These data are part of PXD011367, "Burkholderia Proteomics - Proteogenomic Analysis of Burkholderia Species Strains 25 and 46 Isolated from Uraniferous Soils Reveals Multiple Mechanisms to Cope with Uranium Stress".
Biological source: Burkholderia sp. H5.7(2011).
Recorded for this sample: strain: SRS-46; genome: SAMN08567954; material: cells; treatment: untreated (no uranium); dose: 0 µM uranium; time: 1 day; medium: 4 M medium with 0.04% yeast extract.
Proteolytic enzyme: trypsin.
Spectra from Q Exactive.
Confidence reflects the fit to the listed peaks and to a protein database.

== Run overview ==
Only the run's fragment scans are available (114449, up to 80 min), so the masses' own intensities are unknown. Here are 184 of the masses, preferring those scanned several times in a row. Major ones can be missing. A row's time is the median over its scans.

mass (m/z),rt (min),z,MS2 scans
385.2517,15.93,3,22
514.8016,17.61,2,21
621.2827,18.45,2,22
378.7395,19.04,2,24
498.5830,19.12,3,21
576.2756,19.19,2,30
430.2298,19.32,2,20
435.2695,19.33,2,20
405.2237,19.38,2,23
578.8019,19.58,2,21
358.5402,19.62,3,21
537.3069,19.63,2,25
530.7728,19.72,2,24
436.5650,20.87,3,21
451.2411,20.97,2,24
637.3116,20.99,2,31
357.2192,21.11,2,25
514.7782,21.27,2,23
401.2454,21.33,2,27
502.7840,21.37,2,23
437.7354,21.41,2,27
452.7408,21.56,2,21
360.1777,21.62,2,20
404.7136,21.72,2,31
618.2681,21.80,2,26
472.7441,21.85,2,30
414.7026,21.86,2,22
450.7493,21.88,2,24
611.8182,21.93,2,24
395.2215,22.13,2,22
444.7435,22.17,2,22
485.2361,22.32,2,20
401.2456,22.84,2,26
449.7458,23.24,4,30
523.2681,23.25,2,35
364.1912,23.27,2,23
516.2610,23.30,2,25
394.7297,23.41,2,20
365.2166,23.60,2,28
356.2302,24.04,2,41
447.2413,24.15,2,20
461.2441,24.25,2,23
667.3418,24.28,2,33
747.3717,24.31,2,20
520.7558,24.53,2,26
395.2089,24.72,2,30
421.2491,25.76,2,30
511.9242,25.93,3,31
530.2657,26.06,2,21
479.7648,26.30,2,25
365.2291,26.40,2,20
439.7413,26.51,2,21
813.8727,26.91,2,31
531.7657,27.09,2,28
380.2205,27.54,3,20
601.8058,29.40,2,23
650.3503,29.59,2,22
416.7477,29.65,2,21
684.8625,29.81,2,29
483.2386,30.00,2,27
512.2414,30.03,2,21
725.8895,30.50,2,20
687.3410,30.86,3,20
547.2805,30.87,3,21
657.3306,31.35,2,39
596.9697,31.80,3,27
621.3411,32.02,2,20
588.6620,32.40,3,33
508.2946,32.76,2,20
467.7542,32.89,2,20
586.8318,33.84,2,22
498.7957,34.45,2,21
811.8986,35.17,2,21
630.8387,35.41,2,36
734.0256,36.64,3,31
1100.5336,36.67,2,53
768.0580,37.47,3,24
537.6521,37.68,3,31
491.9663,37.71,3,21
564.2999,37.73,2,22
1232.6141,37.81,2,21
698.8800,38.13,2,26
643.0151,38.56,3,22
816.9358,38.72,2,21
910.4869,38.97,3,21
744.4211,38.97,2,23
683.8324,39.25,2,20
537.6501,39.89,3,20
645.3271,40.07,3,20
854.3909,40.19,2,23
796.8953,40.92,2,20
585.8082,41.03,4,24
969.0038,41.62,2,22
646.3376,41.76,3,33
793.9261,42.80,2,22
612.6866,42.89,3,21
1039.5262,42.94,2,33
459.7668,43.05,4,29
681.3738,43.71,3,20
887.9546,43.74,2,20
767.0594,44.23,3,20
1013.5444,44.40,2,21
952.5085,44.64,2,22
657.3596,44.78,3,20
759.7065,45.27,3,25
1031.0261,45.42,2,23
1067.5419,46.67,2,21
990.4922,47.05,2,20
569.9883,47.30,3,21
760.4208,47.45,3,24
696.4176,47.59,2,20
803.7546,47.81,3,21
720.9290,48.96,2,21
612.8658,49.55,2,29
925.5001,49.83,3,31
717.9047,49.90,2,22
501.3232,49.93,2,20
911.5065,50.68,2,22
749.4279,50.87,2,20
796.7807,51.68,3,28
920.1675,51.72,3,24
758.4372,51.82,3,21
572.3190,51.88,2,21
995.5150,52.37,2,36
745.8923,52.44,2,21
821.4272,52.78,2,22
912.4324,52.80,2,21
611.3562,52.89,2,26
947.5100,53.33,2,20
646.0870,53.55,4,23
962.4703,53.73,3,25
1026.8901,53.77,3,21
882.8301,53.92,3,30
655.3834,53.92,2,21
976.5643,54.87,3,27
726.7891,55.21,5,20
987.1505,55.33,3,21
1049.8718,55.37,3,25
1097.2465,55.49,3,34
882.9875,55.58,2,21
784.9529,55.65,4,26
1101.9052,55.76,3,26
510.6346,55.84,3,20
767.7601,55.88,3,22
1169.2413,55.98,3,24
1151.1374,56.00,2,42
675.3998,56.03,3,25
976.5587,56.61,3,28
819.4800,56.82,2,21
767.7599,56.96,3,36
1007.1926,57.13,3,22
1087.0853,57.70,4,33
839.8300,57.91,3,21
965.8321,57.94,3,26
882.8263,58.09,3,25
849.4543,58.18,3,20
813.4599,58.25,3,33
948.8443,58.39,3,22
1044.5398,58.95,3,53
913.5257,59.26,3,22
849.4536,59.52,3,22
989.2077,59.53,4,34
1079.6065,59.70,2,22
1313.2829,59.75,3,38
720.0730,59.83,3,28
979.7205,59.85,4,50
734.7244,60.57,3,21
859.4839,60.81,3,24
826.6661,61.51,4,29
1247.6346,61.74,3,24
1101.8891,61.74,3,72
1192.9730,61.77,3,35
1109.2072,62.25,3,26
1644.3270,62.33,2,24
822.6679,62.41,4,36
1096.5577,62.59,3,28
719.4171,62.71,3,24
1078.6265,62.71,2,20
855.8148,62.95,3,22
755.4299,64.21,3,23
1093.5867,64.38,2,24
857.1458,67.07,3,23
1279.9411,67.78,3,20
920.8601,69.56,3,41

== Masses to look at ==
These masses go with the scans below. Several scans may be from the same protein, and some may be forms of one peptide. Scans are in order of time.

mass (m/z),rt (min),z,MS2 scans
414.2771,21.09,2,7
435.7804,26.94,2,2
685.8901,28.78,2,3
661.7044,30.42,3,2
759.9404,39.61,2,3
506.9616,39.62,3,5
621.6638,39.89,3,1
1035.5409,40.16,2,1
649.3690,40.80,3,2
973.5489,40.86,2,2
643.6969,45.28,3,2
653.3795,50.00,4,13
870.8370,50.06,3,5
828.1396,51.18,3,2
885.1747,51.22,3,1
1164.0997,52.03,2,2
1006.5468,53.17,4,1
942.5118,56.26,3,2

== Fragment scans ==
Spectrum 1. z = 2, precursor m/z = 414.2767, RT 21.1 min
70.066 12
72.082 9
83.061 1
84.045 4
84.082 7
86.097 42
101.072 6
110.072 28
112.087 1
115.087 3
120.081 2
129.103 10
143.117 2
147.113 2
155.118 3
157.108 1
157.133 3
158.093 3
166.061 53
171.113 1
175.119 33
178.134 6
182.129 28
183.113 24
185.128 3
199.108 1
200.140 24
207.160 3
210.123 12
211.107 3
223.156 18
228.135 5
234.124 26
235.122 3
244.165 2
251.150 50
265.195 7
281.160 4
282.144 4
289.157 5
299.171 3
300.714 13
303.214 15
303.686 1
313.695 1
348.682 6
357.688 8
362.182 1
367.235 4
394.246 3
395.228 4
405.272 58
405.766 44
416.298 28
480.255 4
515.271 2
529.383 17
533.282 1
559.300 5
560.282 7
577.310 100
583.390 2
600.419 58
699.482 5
Match: QVALIKR (0.99)
Ions assigned:
| m/z | ion |
|---|---|
| 600.419 | y5 |
| 405.272 | precursor-H2O^2 |
| 405.766 | precursor-NH3^2 |
| 86.097 | Imm-L/I |
| 175.119 | y1 |
| 416.298 | y3 |
| 200.140 | a2 |
| 529.383 | y4 |
| 303.214 | y2 |
| 300.714 | y5^2 |
| 210.123 | b2-H2O |
| 72.082 | Imm-V |
| 265.195 | y4^2 |
| 84.082 | Imm-K-NH3 |
| 101.072 | a1 |
| 228.135 | b2 |
| 699.482 | y6 |
| 281.160 | b3-H2O |
| 84.045 | Imm-Q-NH3 |
| 282.144 | b3-NH3 |
| 395.228 | b4-NH3 |
| 157.133 | internal AL-CO |
| 158.093 | y1-NH3 |
| 211.107 | b2-NH3 |
| 299.171 | b3 |
| 394.246 | b4-H2O |
| 185.128 | internal AL |
| 583.390 | y5-NH3 |
| 143.117 | internal VA-CO |
| 112.087 | Imm-R-NH3 |
| 157.108 | y1-H2O |
| 171.113 | internal VA |

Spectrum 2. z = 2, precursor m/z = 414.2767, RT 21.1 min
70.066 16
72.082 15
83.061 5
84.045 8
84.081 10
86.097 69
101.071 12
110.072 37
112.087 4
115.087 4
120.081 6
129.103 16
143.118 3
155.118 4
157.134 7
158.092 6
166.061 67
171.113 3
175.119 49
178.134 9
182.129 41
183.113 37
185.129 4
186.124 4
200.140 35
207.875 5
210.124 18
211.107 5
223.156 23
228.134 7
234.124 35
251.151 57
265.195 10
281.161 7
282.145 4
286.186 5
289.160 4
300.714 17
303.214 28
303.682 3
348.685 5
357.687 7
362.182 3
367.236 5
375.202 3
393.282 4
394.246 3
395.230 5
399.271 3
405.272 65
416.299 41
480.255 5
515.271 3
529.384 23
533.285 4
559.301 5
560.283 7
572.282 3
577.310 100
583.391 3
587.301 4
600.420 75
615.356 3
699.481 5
The same precursor as scan 1 and at about the same time. Recurring here: scan 1's b2, y1, y2, y3, y4, y4^2, y5 and y5^2.
Match: QVALIKR (0.99)
Ions assigned:
| m/z | ion |
|---|---|
| 600.420 | y5 |
| 86.097 | Imm-L/I |
| 405.272 | precursor-H2O^2 |
| 175.119 | y1 |
| 416.299 | y3 |
| 200.140 | a2 |
| 303.214 | y2 |
| 529.384 | y4 |
| 210.124 | b2-H2O |
| 300.714 | y5^2 |
| 72.082 | Imm-V |
| 101.071 | a1 |
| 84.081 | Imm-K-NH3 |
| 265.195 | y4^2 |
| 84.045 | Imm-Q-NH3 |
| 157.134 | internal AL-CO |
| 228.134 | b2 |
| 281.161 | b3-H2O |
| 158.092 | y1-NH3 |
| 211.107 | b2-NH3 |
| 286.186 | y2-NH3 |
| 395.230 | b4-NH3 |
| 282.145 | b3-NH3 |
| 185.129 | internal AL |
| 112.087 | Imm-R-NH3 |
| 394.246 | b4-H2O |
| 399.271 | y3-NH3 |
| 143.118 | internal VA-CO |
| 171.113 | internal VA |
| 583.391 | y5-NH3 |

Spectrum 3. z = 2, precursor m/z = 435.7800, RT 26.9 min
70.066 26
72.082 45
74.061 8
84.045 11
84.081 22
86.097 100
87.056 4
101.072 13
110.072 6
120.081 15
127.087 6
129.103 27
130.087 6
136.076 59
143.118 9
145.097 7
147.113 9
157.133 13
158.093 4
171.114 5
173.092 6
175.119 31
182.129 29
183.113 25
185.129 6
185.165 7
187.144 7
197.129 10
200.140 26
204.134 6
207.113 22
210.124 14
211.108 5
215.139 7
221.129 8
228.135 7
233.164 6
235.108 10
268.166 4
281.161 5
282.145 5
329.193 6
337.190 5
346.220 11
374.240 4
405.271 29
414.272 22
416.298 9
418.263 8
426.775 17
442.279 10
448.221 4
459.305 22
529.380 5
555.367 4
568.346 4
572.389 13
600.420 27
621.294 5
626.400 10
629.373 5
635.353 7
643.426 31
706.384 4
Against scan 1, the neutral mass is about 43.01 Da heavier. Shared peaks include that scan's b2 and y1. Moved by the same mass: that scan's y2 to 346.220, y3 to 459.305, y4 to 572.389, y5 to 643.426.
Match: QVALIK(+43.01)R (0.90)
Ions assigned:
| m/z | ion |
|---|---|
| 86.097 | Imm-L/I |
| 72.082 | Imm-V |
| 643.426 | y5 |
| 175.119 | y1 |
| 200.140 | a2 |
| 459.305 | y3 |
| 426.775 | precursor-H2O^2 |
| 210.124 | b2-H2O |
| 101.072 | a1 |
| 157.133 | internal AL-CO |
| 572.389 | y4 |
| 84.045 | Imm-Q-NH3 |
| 346.220 | y2 |
| 442.279 | y3-NH3 |
| 626.400 | y5-NH3 |
| 143.118 | internal VA-CO |
| 228.135 | b2 |
| 185.129 | internal AL |
| 329.193 | y2-NH3 |
| 282.145 | b3-NH3 |
| 281.161 | b3-H2O |
| 211.108 | b2-NH3 |
| 171.114 | internal VA |
| 555.367 | y4-NH3 |
| 158.093 | y1-NH3 |

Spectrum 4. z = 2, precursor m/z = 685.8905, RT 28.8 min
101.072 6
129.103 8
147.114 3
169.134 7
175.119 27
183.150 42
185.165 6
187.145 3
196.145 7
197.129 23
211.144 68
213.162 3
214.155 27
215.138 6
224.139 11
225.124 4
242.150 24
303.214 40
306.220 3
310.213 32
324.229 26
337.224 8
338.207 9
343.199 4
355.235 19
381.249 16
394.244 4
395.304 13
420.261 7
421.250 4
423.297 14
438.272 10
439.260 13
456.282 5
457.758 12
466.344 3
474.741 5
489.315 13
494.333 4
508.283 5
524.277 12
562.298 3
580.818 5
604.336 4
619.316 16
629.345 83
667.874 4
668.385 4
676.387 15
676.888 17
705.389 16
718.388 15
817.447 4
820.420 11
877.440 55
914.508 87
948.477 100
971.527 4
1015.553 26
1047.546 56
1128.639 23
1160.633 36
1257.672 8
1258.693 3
Match: IPLVAGDTDSVKR (0.99)
Ions assigned:
| m/z | ion |
|---|---|
| 948.477 | y9 |
| 629.345 | y12^2 |
| 211.144 | b2 |
| 1047.546 | y10 |
| 877.440 | y8 |
| 183.150 | a2 |
| 303.214 | y2 |
| 1160.633 | y11 |
| 310.213 | internal PLV |
| 175.119 | y1 |
| 324.229 | b3 |
| 676.888 | precursor-H2O^2 |
| 381.249 | internal PLVA |
| 705.389 | y6 |
| 423.297 | b4 |
| 395.304 | a4 |
| 489.315 | y4 |
| 524.277 | y10^2 |
| 820.420 | y7 |
| 438.272 | internal PLVAG |
| 1257.672 | y12 |
| 185.165 | internal LV-CO |
| 580.818 | y11^2 |
| 474.741 | y9^2 |
| 494.333 | b5 |
| 213.162 | internal LV |
| 306.220 | b3-H2O |

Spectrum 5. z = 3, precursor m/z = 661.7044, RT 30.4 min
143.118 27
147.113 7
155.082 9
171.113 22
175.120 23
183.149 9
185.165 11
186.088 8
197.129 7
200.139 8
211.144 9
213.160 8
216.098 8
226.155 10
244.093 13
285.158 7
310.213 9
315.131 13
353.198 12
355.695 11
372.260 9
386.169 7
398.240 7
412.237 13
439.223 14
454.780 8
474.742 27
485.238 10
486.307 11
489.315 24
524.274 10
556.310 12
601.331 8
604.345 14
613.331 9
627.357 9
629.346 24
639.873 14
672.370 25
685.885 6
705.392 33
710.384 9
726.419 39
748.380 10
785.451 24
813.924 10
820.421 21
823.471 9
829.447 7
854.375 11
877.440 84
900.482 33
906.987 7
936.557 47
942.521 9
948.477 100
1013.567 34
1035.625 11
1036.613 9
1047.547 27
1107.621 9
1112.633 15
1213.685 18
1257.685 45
Relative to scan 4, the neutral mass is about 612.32 Da heavier. Shared peaks include scan 4's y7, y8, y9, y9^2, y10, y10^2, y12 and y12^2. Shifted by that mass: scan 4's b2 to 823.471 (b8 here), b3 to 936.557 (b9 here), b4 to 1035.625 (b10 here).
Match: VANEAKIPLVAGDTDSVKR (0.99)
Ions assigned:
| m/z | ion |
|---|---|
| 948.477 | y9 |
| 877.440 | y8 |
| 936.557 | b9 |
| 1257.685 | y12 |
| 726.419 | b7 |
| 705.392 | y6 |
| 1047.547 | y10 |
| 143.118 | a2 |
| 474.742 | y9^2 |
| 629.346 | y12^2 |
| 785.451 | y15^2 |
| 489.315 | y4 |
| 175.120 | y1 |
| 171.113 | b2 |
| 820.421 | y7 |
| 439.223 | y8^2 |
| 604.345 | y5 |
| 412.237 | b8^2 |
| 315.131 | internal ANE |
| 244.093 | internal NE |
| 353.198 | y6^2 |
| 1035.625 | b10 |
| 185.165 | internal LV-CO |
| 485.238 | b5 |
| 524.274 | y10^2 |
| 823.471 | b8 |
| 613.331 | b6 |
| 310.213 | internal PLV |
| 942.521 | y18^2 |
| 183.149 | internal IP-CO |
| 211.144 | internal IP |
| 216.098 | internal NE-CO |
| 186.088 | internal AN |
| 200.139 | internal AK |
| 213.160 | internal LV |
| 285.158 | b3 |
| 906.987 | y17^2 |
| 386.169 | internal ANEA |
| 685.885 | y13^2 |

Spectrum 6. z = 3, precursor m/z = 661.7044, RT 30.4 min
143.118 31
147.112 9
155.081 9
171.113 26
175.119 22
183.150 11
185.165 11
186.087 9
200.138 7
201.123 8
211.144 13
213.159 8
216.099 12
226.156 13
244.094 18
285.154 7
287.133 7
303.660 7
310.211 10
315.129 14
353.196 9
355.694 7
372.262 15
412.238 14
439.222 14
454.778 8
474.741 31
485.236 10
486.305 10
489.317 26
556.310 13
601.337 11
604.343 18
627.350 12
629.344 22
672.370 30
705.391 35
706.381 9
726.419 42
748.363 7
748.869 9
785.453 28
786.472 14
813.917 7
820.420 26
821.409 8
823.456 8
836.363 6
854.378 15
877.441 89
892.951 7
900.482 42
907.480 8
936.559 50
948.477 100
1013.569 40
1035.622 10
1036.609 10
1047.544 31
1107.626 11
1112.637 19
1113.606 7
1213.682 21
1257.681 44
The same precursor as scan 5 and at about the same time. The peaks in common include that scan's y8, y8^2, y9, y9^2, y10, y12, y12^2 and y15^2.
Match: VANEAKIPLVAGDTDSVKR (0.99)
Ions assigned:
| m/z | ion |
|---|---|
| 948.477 | y9 |
| 877.441 | y8 |
| 936.559 | b9 |
| 1257.681 | y12 |
| 726.419 | b7 |
| 705.391 | y6 |
| 474.741 | y9^2 |
| 143.118 | a2 |
| 1047.544 | y10 |
| 785.453 | y15^2 |
| 171.113 | b2 |
| 489.317 | y4 |
| 820.420 | y7 |
| 629.344 | y12^2 |
| 175.119 | y1 |
| 244.094 | internal NE |
| 604.343 | y5 |
| 439.222 | y8^2 |
| 315.129 | internal ANE |
| 412.238 | b8^2 |
| 211.144 | internal IP |
| 216.099 | internal NE-CO |
| 185.165 | internal LV-CO |
| 183.150 | internal IP-CO |
| 485.236 | b5 |
| 1035.622 | b10 |
| 310.211 | internal PLV |
| 353.196 | y6^2 |
| 186.087 | internal AN |
| 213.159 | internal LV |
| 285.154 | b3 |
| 200.138 | internal AK |

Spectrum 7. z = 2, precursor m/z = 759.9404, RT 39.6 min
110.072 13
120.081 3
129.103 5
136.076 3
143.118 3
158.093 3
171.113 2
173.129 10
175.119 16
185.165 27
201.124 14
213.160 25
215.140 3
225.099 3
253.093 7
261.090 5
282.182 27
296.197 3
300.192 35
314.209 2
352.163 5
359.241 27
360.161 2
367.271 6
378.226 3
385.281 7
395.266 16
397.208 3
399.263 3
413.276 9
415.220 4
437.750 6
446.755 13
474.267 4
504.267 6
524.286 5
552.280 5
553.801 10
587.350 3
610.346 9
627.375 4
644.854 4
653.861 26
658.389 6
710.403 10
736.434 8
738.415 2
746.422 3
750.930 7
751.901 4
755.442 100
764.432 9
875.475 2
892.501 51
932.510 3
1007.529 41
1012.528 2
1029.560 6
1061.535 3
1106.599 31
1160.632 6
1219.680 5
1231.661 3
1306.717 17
Match: VLSIVDHPALDAIR (0.99)
Ions assigned:
| m/z | ion |
|---|---|
| 755.442 | y7 |
| 892.501 | y8 |
| 1007.529 | y9 |
| 300.192 | b3 |
| 1106.599 | y10 |
| 359.241 | y3 |
| 185.165 | a2 |
| 282.182 | b3-H2O |
| 653.861 | y12^2 |
| 213.160 | b2 |
| 1306.717 | y12 |
| 175.119 | y1 |
| 395.266 | b4-H2O |
| 201.124 | internal LS |
| 110.072 | Imm-H |
| 446.755 | y8^2 |
| 553.801 | y10^2 |
| 173.129 | internal LS-CO |
| 710.403 | y13^2 |
| 764.432 | b7 |
| 610.346 | y11^2 |
| 413.276 | b4 |
| 736.434 | a7 |
| 385.281 | a4 |
| 253.093 | internal DH |
| 750.930 | precursor-H2O^2 |
| 658.389 | y6 |
| 1160.632 | b11 |
| 437.750 | y8-H2O^2 |
| 504.267 | y9^2 |
| 1219.680 | y11 |
| 352.163 | internal VDH |
| 474.267 | y4 |
| 644.854 | y12-H2O^2 |
| 415.220 | internal SIVD |
| 627.375 | b6 |
| 378.226 | y7^2 |
| 296.197 | internal LSI-H2O |
| 746.422 | b7-H2O |
| 225.099 | internal DH-CO |
| 587.350 | y5 |
| 1231.661 | b12 |
| 397.208 | internal PALD |
| 158.093 | y1-NH3 |
| 875.475 | y8-NH3 |
| 738.415 | y7-NH3 |
| 314.209 | internal LSI |

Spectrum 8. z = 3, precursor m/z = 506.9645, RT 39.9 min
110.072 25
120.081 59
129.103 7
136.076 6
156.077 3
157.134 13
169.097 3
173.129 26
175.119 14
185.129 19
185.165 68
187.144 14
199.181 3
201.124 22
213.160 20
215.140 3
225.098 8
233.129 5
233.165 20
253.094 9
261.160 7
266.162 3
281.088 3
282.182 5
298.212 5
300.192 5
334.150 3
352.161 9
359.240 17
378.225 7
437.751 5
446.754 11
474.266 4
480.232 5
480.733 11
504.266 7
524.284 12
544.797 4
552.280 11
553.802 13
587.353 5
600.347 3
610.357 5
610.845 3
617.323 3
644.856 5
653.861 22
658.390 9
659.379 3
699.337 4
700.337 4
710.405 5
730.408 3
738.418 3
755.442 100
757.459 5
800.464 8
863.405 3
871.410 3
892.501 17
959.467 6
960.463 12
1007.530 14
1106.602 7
The same neutral mass as scan 7, in a different charge state and at about the same time. The peaks in common include scan 7's y8, y8^2, y9, y9^2, y10, y10^2, y12^2 and y13^2.
Match: VLSIVDHPALDAIR (0.99)
Ions assigned:
| m/z | ion |
|---|---|
| 755.442 | y7 |
| 185.165 | a2 |
| 173.129 | internal LS-CO |
| 110.072 | Imm-H |
| 653.861 | y12^2 |
| 201.124 | internal LS |
| 213.160 | b2 |
| 185.129 | internal AL |
| 359.240 | y3 |
| 892.501 | y8 |
| 1007.530 | y9 |
| 175.119 | y1 |
| 553.802 | y10^2 |
| 157.134 | internal AL-CO |
| 446.754 | y8^2 |
| 352.161 | internal VDH |
| 658.390 | y6 |
| 253.094 | internal DH |
| 225.098 | internal DH-CO |
| 1106.602 | y10 |
| 504.266 | y9^2 |
| 378.225 | y7^2 |
| 644.856 | y12-H2O^2 |
| 300.192 | b3 |
| 710.405 | y13^2 |
| 282.182 | b3-H2O |
| 437.751 | y8-H2O^2 |
| 587.353 | y5 |
| 544.797 | y10-H2O^2 |
| 474.266 | y4 |
| 738.418 | y7-NH3 |
| 169.097 | internal PA |

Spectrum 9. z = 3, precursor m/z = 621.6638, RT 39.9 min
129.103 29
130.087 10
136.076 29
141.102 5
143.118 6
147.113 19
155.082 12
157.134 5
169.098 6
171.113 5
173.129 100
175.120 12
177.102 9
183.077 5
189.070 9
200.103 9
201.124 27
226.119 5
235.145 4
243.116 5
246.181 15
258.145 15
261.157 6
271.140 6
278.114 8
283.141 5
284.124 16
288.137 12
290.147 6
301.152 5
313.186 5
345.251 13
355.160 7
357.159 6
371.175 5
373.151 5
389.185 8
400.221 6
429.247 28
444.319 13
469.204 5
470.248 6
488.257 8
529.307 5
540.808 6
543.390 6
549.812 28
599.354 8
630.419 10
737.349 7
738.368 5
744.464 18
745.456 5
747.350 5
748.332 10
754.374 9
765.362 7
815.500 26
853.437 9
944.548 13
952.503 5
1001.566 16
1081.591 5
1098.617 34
Match: TVGMVYNPGEANSVVVVK (0.99)
Ions assigned:
| m/z | ion |
|---|---|
| 173.129 | y3^2 |
| 1098.617 | y11 |
| 129.103 | y1-H2O |
| 136.076 | Imm-Y |
| 549.812 | y11^2 |
| 201.124 | b2 |
| 815.500 | y8 |
| 147.113 | y1 |
| 744.464 | y7 |
| 284.124 | internal PGE |
| 1001.566 | y10 |
| 246.181 | y2 |
| 258.145 | b3 |
| 444.319 | y4 |
| 944.548 | y9 |
| 345.251 | y3 |
| 288.137 | internal VGM |
| 155.082 | internal PG |
| 630.419 | y6 |
| 130.087 | y1-NH3 |
| 748.332 | b7-NH3 |
| 189.070 | internal GM |
| 389.185 | b4 |
| 488.257 | b5 |
| 278.114 | internal YN |
| 355.160 | internal PGEA |
| 765.362 | b7 |
| 470.248 | b5-H2O |
| 540.808 | y11-H2O^2 |
| 400.221 | internal NSVV |
| 543.390 | y5 |
| 747.350 | b7-H2O |
| 371.175 | b4-H2O |
| 301.152 | internal NSV |
| 469.204 | internal PGEAN |
| 283.141 | internal NSV-H2O |
| 1081.591 | y11-NH3 |

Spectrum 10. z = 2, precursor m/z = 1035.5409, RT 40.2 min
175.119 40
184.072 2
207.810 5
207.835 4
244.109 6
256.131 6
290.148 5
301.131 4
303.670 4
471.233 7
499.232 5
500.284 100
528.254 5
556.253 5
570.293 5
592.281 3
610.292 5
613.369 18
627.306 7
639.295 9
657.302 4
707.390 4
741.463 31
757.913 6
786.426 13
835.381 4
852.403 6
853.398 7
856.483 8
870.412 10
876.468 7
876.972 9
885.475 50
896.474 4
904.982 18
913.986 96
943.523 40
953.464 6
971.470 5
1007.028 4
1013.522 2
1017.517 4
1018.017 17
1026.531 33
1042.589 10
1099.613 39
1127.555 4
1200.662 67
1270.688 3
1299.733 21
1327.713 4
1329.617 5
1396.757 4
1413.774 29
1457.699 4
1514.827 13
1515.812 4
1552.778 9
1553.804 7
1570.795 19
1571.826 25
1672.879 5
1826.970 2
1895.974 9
Match: unknown

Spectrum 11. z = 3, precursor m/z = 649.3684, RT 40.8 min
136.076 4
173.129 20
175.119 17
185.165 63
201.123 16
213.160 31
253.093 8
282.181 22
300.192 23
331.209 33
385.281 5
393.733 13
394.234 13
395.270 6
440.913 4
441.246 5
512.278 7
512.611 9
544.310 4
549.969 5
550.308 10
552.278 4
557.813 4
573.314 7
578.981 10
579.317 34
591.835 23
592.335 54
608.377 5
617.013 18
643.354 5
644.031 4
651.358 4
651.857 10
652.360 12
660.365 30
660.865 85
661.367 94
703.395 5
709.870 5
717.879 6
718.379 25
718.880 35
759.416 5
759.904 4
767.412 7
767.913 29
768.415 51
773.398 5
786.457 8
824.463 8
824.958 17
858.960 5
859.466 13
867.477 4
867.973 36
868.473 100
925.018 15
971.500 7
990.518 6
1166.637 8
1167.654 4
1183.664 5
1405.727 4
Against scan 8, this peptide measures about 427.21 Da heavier. Shared peaks include scan 8's b2, b3 and y1. Shifted by that mass, divided by the ion's charge: that scan's y3 to 786.457 (y7 here), y7^2 to 591.835 (y11^2 here), y8^2 to 660.365 (y12^2 here), y9^2 to 717.879 (y13^2 here), y10^2 to 767.412 (y14^2 here).
Match: VLSIVDHPALDAIRDGVR (0.99)
Ions assigned:
| m/z | ion |
|---|---|
| 185.165 | a2 |
| 331.209 | y3 |
| 213.160 | b2 |
| 660.365 | y12^2 |
| 300.192 | b3 |
| 591.835 | y11^2 |
| 282.181 | b3-H2O |
| 175.119 | y1 |
| 393.733 | y7^2 |
| 652.360 | y12-NH3^2 M+1 |
| 651.857 | y12-NH3^2 |
| 786.457 | y7 |
| 767.412 | y14^2 |
| 717.879 | y13^2 |
| 395.270 | b4-H2O |
| 858.960 | y16-NH3^2 |
| 651.358 | y12-H2O^2 |
| 867.477 | y16^2 |

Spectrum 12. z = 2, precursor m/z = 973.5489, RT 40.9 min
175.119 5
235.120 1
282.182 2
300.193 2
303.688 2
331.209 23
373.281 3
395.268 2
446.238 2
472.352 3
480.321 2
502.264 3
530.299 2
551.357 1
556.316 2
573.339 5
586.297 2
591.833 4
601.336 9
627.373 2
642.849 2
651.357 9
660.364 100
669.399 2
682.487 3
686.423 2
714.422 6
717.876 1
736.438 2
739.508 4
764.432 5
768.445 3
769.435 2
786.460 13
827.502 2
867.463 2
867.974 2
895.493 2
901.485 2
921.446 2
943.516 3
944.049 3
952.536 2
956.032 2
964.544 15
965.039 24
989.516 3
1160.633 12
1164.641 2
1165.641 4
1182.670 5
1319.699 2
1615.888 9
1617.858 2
The same neutral mass as scan 11, at another charge and at about the same time. The peaks in common include that scan's b3, y1, y3, y7, y11^2, y12^2, y13^2 and y16^2.
Match: VLSIVDHPALDAIRDGVR (0.99)
Ions assigned:
| m/z | ion |
|---|---|
| 660.364 | y12^2 |
| 965.039 | precursor-NH3^2 |
| 331.209 | y3 |
| 964.544 | precursor-H2O^2 |
| 786.460 | y7 |
| 1160.633 | b11 |
| 1615.888 | b15 |
| 651.357 | y12-H2O^2 |
| 1182.670 | y11 |
| 764.432 | b7 |
| 175.119 | y1 |
| 591.833 | y11^2 |
| 1165.641 | y11-NH3 |
| 768.445 | y7-H2O |
| 736.438 | a7 |
| 446.238 | y4 |
| 1164.641 | y11-H2O |
| 627.373 | b6 |
| 300.193 | b3 |
| 769.435 | y7-NH3 |
| 282.182 | b3-H2O |
| 901.485 | y8 |
| 395.268 | b4-H2O |
| 867.463 | y16^2 |
| 717.876 | y13^2 |
| 235.120 | internal HP |

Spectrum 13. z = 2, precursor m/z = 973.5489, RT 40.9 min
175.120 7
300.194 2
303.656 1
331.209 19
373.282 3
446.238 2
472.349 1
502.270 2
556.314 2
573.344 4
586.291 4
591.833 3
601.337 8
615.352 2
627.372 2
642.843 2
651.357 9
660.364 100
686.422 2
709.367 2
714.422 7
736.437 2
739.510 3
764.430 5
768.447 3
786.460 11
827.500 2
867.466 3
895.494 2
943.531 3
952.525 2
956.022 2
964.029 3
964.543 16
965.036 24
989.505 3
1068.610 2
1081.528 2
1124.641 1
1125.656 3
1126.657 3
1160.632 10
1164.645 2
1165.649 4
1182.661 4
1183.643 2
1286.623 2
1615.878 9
Same precursor as scan 12 and at about the same time. Recurring here: that scan's y1, y3, y4, y7, y11, y11^2, y12^2 and y16^2.
Match: VLSIVDHPALDAIRDGVR (0.90)
Ions assigned:
| m/z | ion |
|---|---|
| 660.364 | y12^2 |
| 965.036 | precursor-NH3^2 |
| 331.209 | y3 |
| 964.543 | precursor-H2O^2 |
| 786.460 | y7 |
| 1160.632 | b11 |
| 1615.878 | b15 |
| 651.357 | y12-H2O^2 |
| 175.120 | y1 |
| 764.430 | b7 |
| 1182.661 | y11 |
| 591.833 | y11^2 |
| 867.466 | y16^2 |
| 768.447 | y7-H2O |
| 1164.645 | y11-H2O |
| 627.372 | b6 |
| 736.437 | a7 |
| 300.194 | b3 |
| 709.367 | y13-NH3^2 |
| 446.238 | y4 |

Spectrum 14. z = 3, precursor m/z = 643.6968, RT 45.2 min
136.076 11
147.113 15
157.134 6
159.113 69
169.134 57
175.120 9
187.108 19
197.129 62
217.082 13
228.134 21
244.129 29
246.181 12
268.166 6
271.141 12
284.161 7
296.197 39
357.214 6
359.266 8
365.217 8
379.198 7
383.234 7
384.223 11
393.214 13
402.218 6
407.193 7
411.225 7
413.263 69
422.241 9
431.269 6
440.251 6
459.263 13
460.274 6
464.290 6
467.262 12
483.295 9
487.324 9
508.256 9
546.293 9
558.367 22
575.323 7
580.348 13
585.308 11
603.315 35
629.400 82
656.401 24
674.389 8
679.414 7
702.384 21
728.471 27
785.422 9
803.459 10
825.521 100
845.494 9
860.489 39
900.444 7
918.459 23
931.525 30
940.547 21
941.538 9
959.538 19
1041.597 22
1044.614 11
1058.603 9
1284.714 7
Match: SVPVVYSGVTDPVAAQLVK (0.99)
Ions assigned:
| m/z | ion |
|---|---|
| 825.521 | y8 |
| 629.400 | y6 |
| 159.113 | a2 |
| 413.263 | y8^2 |
| 197.129 | internal VP |
| 169.134 | internal VP-CO |
| 296.197 | internal VPV |
| 603.315 | internal PVVYSG |
| 728.471 | y7 |
| 558.367 | y5 |
| 1041.597 | y10 |
| 940.547 | y9 |
| 187.108 | b2 |
| 147.113 | y1 |
| 217.082 | internal TD |
| 580.348 | internal PVAAQL |
| 459.263 | internal PVVY |
| 246.181 | y2 |
| 271.141 | internal AAQ |
| 467.262 | internal PVAAQ |
| 136.076 | Imm-Y |
| 384.223 | internal AAQL |
| 487.324 | y4 |
| 546.293 | internal PVVYS |
| 359.266 | y3 |
| 365.217 | b4-H2O |
| 284.161 | b3 |
| 383.234 | b4 |
| 1284.714 | y13 |
| 407.193 | internal VYSG |
| 268.166 | internal PVA |
| 464.290 | b5-H2O |
Likely also present: SGVLAGFPVVDVK (2+), giving b3 244.129, b4 357.214, y6 656.401, y8 860.489, y9 931.525, y10 1044.614

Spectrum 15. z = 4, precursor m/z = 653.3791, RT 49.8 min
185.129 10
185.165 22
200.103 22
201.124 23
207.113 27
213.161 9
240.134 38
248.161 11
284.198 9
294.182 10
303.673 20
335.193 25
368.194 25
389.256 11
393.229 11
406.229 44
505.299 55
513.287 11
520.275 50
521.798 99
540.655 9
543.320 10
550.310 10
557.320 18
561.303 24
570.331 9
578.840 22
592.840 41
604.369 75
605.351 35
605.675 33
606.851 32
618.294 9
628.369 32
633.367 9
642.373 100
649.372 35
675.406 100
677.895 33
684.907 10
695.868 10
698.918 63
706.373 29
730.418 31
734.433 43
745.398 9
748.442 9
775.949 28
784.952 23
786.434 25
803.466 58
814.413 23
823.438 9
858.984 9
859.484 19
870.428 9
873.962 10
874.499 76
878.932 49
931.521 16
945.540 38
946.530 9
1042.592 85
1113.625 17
Match: K(+14.02)FVGDKPDVIVAIATPAAQSVVAATK (0.45); alternatively KFVGD(+14.02)KPDVIVAIATPAAQSVVAATK (0.40)
Ions assigned, taking the likeliest candidate:
| m/z | ion |
|---|---|
| 675.406 | y7 |
| 642.373 | b12^2 |
| 521.798 | y11^2 |
| 1042.592 | y11 |
| 874.499 | y9 |
| 698.918 | b13^2 |
| 803.466 | y8 |
| 734.433 | b14^2 |
| 240.134 | internal PAA |
| 945.540 | y10 |
| 606.851 | b11^2 |
| 775.949 | b15-H2O^2 |
| 368.194 | internal PAAQ |
| 786.434 | y8-NH3 |
| 561.303 | b5 |
| 784.952 | b15^2 |
| 200.103 | internal AQ |
| 185.165 | internal VI-CO |
| 557.320 | b10^2 |
| 1113.625 | b10 |
| 389.256 | b3 |
| 393.229 | y8-H2O^2 |
| 513.287 | y11-NH3^2 |
| 248.161 | y2 |
| 185.129 | internal AI |
| 213.161 | internal VI |
| 633.367 | b12-H2O^2 |
| 284.198 | internal IVA |

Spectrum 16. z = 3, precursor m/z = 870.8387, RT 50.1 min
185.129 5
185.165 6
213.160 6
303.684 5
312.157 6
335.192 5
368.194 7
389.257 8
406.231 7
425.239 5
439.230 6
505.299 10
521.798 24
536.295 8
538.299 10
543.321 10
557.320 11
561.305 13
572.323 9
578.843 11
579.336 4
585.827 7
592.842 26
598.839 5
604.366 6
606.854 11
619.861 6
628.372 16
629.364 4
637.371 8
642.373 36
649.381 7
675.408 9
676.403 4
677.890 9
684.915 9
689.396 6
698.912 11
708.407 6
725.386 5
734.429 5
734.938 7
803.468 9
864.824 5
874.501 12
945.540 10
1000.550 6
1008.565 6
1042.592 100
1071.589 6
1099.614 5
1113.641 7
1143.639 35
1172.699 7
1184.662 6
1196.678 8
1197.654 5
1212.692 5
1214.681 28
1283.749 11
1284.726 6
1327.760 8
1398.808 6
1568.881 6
Match: K(+14.02)FVGDKPDVIVAIATPAAQSVVAATK (0.55); alternatively KFVGD(+14.02)KPDVIVAIATPAAQSVVAATK (0.30)
Ions assigned, taking the likeliest candidate:
| m/z | ion |
|---|---|
| 1042.592 | y11 |
| 642.373 | b12^2 |
| 1143.639 | y12 |
| 1214.681 | y13 |
| 521.798 | y11^2 |
| 561.305 | b5 |
| 874.501 | y9 |
| 606.854 | b11^2 |
| 557.320 | b10^2 |
| 1283.749 | b12 |
| 698.912 | b13^2 |
| 945.540 | y10 |
| 572.323 | y12^2 |
| 803.468 | y8 |
| 675.408 | y7 |
| 1196.678 | y13-H2O |
| 389.257 | b3 |
| 1327.760 | y14 |
| 1113.641 | b10 |
| 734.938 | b14^2 M+1 |
| 368.194 | internal PAAQ |
| 312.157 | internal PDV |
| 1000.550 | b9 |
| 1398.808 | y15 |
| 213.160 | internal VI |
| 185.165 | internal VI-CO |
| 689.396 | b6 |
| 185.129 | internal AI |
| 864.824 | precursor-H2O^3 |
| 734.429 | b14^2 |
| 598.839 | y13-H2O^2 |
| 1197.654 | y13-NH3 |
| 425.239 | internal PDVI |
| 1212.692 | b11 |

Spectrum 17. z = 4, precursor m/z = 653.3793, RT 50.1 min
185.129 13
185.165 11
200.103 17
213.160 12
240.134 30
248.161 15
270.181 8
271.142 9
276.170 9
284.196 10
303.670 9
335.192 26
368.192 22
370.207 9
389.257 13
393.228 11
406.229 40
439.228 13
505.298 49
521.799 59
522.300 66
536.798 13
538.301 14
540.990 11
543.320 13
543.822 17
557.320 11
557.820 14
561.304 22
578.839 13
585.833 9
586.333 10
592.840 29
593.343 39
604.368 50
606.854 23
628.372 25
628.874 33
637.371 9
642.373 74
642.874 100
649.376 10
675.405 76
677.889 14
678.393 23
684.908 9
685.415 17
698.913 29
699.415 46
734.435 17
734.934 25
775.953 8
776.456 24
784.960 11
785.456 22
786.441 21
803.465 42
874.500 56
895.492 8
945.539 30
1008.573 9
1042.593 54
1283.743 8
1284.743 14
Match: KFVGD(+14.02)KPDVIVAIATPAAQSVVAATK (0.35); alternatively K(+14.02)FVGDKPDVIVAIATPAAQSVVAATK (0.25); alternatively KFVGDKPD(+14.02)VIVAIATPAAQSVVAATK (0.25)
Ions assigned, taking the likeliest candidate:
| m/z | ion |
|---|---|
| 642.874 | b12^2 M+1 |
| 675.405 | y7 |
| 642.373 | b12^2 |
| 522.300 | y11^2 M+1 |
| 521.799 | y11^2 |
| 874.500 | y9 |
| 1042.593 | y11 |
| 699.415 | b13^2 M+1 |
| 803.465 | y8 |
| 945.539 | y10 |
| 240.134 | internal PAA |
| 698.913 | b13^2 |
| 734.934 | b14^2 M+1 |
| 606.854 | b11^2 |
| 561.304 | b5 |
| 368.192 | internal PAAQ |
| 785.456 | y8-H2O |
| 734.435 | b14^2 |
| 200.103 | internal AQ |
| 248.161 | y2 |
| 557.820 | b10^2 M+1 |
| 185.129 | internal AI |
| 213.160 | internal VI |
| 784.960 | b15^2 |
| 557.320 | b10^2 |
| 393.228 | y8-H2O^2 |
| 185.165 | internal VI-CO |
| 284.196 | internal IVA |
| 276.170 | b2 |
| 271.142 | internal AAQ |
| 775.953 | b15-H2O^2 |
| 270.181 | internal VVA |
| 1283.743 | b12 |

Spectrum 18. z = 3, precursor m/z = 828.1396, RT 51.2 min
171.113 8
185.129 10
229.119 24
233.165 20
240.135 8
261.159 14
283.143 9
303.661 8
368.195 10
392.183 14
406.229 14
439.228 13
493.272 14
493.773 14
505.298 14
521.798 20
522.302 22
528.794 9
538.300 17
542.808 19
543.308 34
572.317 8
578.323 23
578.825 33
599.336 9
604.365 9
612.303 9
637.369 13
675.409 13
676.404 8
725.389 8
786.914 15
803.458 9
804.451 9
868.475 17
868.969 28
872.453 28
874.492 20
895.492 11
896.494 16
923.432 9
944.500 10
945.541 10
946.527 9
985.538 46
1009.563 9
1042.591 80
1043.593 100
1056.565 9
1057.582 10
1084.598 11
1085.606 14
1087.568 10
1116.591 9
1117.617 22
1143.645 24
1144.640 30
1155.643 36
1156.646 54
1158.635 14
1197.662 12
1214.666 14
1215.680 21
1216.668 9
Match: not identified

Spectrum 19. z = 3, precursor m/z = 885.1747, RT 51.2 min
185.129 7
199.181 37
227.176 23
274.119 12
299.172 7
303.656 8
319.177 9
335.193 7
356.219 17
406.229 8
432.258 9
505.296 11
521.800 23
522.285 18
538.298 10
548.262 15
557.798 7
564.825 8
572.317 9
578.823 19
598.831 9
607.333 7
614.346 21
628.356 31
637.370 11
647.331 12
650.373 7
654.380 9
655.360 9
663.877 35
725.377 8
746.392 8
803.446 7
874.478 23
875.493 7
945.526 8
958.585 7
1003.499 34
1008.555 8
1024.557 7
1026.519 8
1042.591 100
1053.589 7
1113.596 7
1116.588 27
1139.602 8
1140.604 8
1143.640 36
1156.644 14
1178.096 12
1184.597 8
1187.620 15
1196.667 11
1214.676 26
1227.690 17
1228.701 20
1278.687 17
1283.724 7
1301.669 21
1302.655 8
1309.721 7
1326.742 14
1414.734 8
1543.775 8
Match: (+57.02)-KFVGDKPDVIVAIATPAAQSVVAATK (0.30)
Ions assigned:
| m/z | ion |
|---|---|
| 1042.591 | y11 |
| 1143.640 | y12 |
| 663.877 | b12^2 |
| 628.356 | b11^2 |
| 1214.676 | y13 |
| 521.800 | y11^2 |
| 578.823 | b10^2 |
| 522.285 | b9^2 |
| 1326.742 | b12 |
| 1156.644 | b10 |
| 1196.667 | y13-H2O |
| 598.831 | y13-H2O^2 |
| 432.258 | b3 |
| 655.360 | b12-NH3^2 |
| 572.317 | y12^2 |
| 406.229 | b7-H2O^2 |
| 945.526 | y10 |
| 1140.604 | b10-NH3 M+1 |
| 1139.602 | b10-NH3 |
| 1026.519 | b9-NH3 |
| 1309.721 | b12-NH3 |
| 1024.557 | b20-H2O^2 |
| 185.129 | internal AI |

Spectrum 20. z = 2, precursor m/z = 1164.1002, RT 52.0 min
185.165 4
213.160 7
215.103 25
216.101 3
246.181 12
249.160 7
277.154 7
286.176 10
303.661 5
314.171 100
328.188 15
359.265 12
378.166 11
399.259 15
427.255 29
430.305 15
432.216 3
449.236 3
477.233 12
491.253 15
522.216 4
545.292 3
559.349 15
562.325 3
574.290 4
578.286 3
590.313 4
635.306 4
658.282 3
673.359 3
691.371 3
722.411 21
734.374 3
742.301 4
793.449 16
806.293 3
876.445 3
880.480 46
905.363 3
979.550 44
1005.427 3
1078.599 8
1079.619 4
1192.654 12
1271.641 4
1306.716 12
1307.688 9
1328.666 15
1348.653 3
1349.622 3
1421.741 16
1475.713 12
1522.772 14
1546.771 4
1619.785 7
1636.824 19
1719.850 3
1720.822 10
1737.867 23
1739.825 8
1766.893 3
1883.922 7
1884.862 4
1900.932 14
Match: VDVIYTNTDNNVVSAYEALVK (0.99)
Ions assigned:
| m/z | ion |
|---|---|
| 314.171 | b3 |
| 880.480 | y8 |
| 979.550 | y9 |
| 427.255 | b4 |
| 215.103 | b2 |
| 1737.867 | y16 |
| 722.411 | y6 |
| 1636.824 | y15 |
| 793.449 | y7 |
| 1421.741 | y13 |
| 430.305 | y4 |
| 491.253 | internal DVIY |
| 559.349 | y5 |
| 328.188 | internal DVI |
| 399.259 | a4 |
| 1900.932 | y17 |
| 1522.772 | y14 |
| 1306.716 | y12 |
| 246.181 | y2 |
| 1192.654 | y11 |
| 477.233 | internal YEAL |
| 359.265 | y3 |
| 286.176 | a3 |
| 1720.822 | y16-NH3 |
| 1619.785 | y15-NH3 |
| 1883.922 | y17-NH3 |
| 277.154 | internal IY |
| 249.160 | internal IY-CO |
| 213.160 | internal VI |
| 185.165 | internal VI-CO |
| 590.313 | b5 |
| 562.325 | a5 |
| 1719.850 | y16-H2O |
| 216.101 | internal TN |
| 673.359 | b6-H2O |
| 1348.653 | b12 |
| 691.371 | b6 |

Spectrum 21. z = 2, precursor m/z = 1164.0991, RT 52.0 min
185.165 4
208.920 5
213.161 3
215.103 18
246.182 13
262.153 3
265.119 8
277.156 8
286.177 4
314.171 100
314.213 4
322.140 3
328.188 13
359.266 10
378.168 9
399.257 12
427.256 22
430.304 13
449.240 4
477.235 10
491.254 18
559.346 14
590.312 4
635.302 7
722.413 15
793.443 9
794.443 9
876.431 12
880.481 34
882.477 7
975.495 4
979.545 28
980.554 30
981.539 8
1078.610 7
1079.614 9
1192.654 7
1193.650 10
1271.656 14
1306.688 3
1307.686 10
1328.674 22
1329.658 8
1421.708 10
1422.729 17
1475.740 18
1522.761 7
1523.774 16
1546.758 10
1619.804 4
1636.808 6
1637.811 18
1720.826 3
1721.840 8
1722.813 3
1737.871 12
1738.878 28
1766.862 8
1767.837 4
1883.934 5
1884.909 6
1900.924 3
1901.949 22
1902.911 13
Same precursor as scan 20 and at about the same time. Shared peaks include that scan's y8, y9, y11, y12, y14, y15, y16 and y17.
Match: VDVIYTNTDNNVVSAYEALVK (0.99)
Ions assigned:
| m/z | ion |
|---|---|
| 314.171 | b3 |
| 880.481 | y8 |
| 980.554 | y9 M+1 |
| 979.545 | y9 |
| 427.256 | b4 |
| 215.103 | b2 |
| 722.413 | y6 |
| 559.346 | y5 |
| 328.188 | internal DVI |
| 430.304 | y4 |
| 246.182 | y2 |
| 399.257 | a4 |
| 1737.871 | y16 |
| 477.235 | internal YEAL |
| 359.266 | y3 |
| 1421.708 | y13 |
| 1193.650 | y11 M+1 |
| 1079.614 | y10 M+1 |
| 794.443 | y7 M+1 |
| 793.443 | y7 |
| 277.156 | internal IY |
| 265.119 | internal YT |
| 1078.610 | y10 |
| 1522.761 | y14 |
| 1192.654 | y11 |
| 1636.808 | y15 |
| 1883.934 | y17-NH3 |
| 590.312 | b5 |
| 286.177 | a3 |
| 185.165 | internal VI-CO |
| 1619.804 | y15-NH3 |
| 1306.688 | y12 |
| 1900.924 | y17 |
| 1720.826 | y16-NH3 |
| 322.140 | internal SAY |
| 213.161 | internal VI |

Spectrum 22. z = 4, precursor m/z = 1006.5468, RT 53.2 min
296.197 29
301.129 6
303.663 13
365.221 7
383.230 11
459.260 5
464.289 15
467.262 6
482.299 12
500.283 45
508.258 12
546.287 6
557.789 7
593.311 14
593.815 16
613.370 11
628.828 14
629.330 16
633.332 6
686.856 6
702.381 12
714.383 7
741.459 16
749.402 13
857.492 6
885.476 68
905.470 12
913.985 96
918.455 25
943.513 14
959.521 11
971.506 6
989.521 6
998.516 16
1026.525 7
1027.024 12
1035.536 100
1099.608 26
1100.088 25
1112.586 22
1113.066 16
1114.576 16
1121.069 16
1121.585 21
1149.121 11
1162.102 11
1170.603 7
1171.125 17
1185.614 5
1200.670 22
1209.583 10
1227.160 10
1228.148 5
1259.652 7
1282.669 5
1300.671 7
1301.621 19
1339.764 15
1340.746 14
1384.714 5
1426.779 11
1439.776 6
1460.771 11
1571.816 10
Match: SVPVVYSGVTDPVAAQLVK(+57.02)GWGPSGTNVTGVSDKLPLDR (0.35)
Ions assigned:
| m/z | ion |
|---|---|
| 500.283 | y4 |
| 296.197 | internal VPV |
| 1099.608 | y10 |
| 1112.586 | y21-NH3^2 |
| 1200.670 | y11 |
| 1121.069 | y21^2 |
| 741.459 | y6 |
| 464.289 | b5-H2O |
| 943.513 | y8 |
| 749.402 | y14-NH3^2 |
| 482.299 | b5 |
| 613.370 | y5 |
| 383.230 | b4 |
| 1162.102 | y22-NH3^2 |
| 1227.160 | y23^2 |
| 1571.816 | y15 |
| 365.221 | b4-H2O |
| 1170.603 | y22^2 |
| 1300.671 | b13 |
| 714.383 | b7-H2O |
| 301.129 | internal GWG |
| 989.521 | b10 |
| 971.506 | b10-H2O |
| 467.262 | internal PVAAQ |
| 546.287 | internal PVVYS |
| 459.260 | internal PVVY |
| 1282.669 | b13-H2O |

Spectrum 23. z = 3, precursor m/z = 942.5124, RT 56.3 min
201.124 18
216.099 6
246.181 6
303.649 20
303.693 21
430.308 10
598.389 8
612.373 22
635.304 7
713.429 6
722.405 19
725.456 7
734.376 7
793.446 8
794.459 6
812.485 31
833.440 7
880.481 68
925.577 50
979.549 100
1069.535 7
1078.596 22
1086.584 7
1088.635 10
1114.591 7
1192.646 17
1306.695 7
Compared with scan 20, the neutral mass is about 498.33 Da heavier. Shared peaks include that scan's y2, y4, y6, y7, y8, y9, y11 and y12. Shifted by that mass: scan 20's b2 to 713.429 (b7 here), b3 to 812.485 (b8 here), b4 to 925.577 (b9 here), b5 to 1088.635 (b10 here).
Match: SLIGKVDVIYTNTDNNVVSAYEALVK (0.99)
Ions assigned:
| m/z | ion |
|---|---|
| 979.549 | y9 |
| 880.481 | y8 |
| 925.577 | b9 |
| 812.485 | b8 |
| 1078.596 | y10 |
| 722.405 | y6 |
| 201.124 | b2 |
| 1192.646 | y11 |
| 1088.635 | b10 |
| 430.308 | y4 |
| 793.446 | y7 |
| 598.389 | b6 |
| 1306.695 | y12 |
| 246.181 | y2 |
| 713.429 | b7 |
| 216.099 | internal TN |

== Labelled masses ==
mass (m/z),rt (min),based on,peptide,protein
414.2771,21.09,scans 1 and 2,QVALIKR,ABC transporter substrate-binding protein (A0A2S8I2W0)
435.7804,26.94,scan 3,QVALIK(+43.01)R,ABC transporter substrate-binding protein (A0A2S8I2W0)
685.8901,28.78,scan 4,IPLVAGDTDSVKR,ABC transporter substrate-binding protein (A0A2S8I2W0)
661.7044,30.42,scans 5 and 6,VANEAKIPLVAGDTDSVKR,ABC transporter substrate-binding protein (A0A2S8I2W0)
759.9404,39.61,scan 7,VLSIVDHPALDAIR,ABC transporter substrate-binding protein (A0A2S8I2W0)
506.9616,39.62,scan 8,VLSIVDHPALDAIR,ABC transporter substrate-binding protein (A0A2S8I2W0)
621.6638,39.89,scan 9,TVGMVYNPGEANSVVVVK,ABC transporter substrate-binding protein (A0A2S8I2W0)
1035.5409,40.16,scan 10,unknown,-
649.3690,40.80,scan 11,VLSIVDHPALDAIRDGVR,ABC transporter substrate-binding protein (A0A2S8I2W0)
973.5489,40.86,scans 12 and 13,VLSIVDHPALDAIRDGVR,ABC transporter substrate-binding protein (A0A2S8I2W0)
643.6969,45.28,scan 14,SVPVVYSGVTDPVAAQLVK,ABC transporter substrate-binding protein (A0A2S8I2W0)
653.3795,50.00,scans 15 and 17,K(+14.02)FVGDKPDVIVAIATPAAQSVVAATK (site uncertain),ABC transporter substrate-binding protein (A0A2S8I2W0)
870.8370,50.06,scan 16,K(+14.02)FVGDKPDVIVAIATPAAQSVVAATK (site uncertain),ABC transporter substrate-binding protein (A0A2S8I2W0)
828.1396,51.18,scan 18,unknown,-
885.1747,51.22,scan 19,(+57.02)-KFVGDKPDVIVAIATPAAQSVVAATK (only a guess),"ABC transporter substrate-binding protein (A0A2S8I2W0), if the peptide is right"
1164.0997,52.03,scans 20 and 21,VDVIYTNTDNNVVSAYEALVK,ABC transporter substrate-binding protein (A0A2S8I2W0)
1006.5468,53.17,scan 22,SVPVVYSGVTDPVAAQLVK(+57.02)GWGPSGTNVTGVSDKLPLDR (only a guess),"ABC transporter substrate-binding protein (A0A2S8I2W0), if the peptide is right"
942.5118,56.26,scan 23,SLIGKVDVIYTNTDNNVVSAYEALVK,ABC transporter substrate-binding protein (A0A2S8I2W0)

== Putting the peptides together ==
- Scans 1, 2, 3, 4, 5, 6, 7, 8, 9, 11, 12, 13, 14, 15, 16, 17, 20, 21 and 23: 10 peptides of ABC transporter substrate-binding protein (C5615_35450, A0A2S8I2W0, Burkholderia cepacia). These scans cover residues 32-49, 82-126, 147-153, 160-177 and 207-251 of its 321 residues. Scans 19 and 22 may belong here too.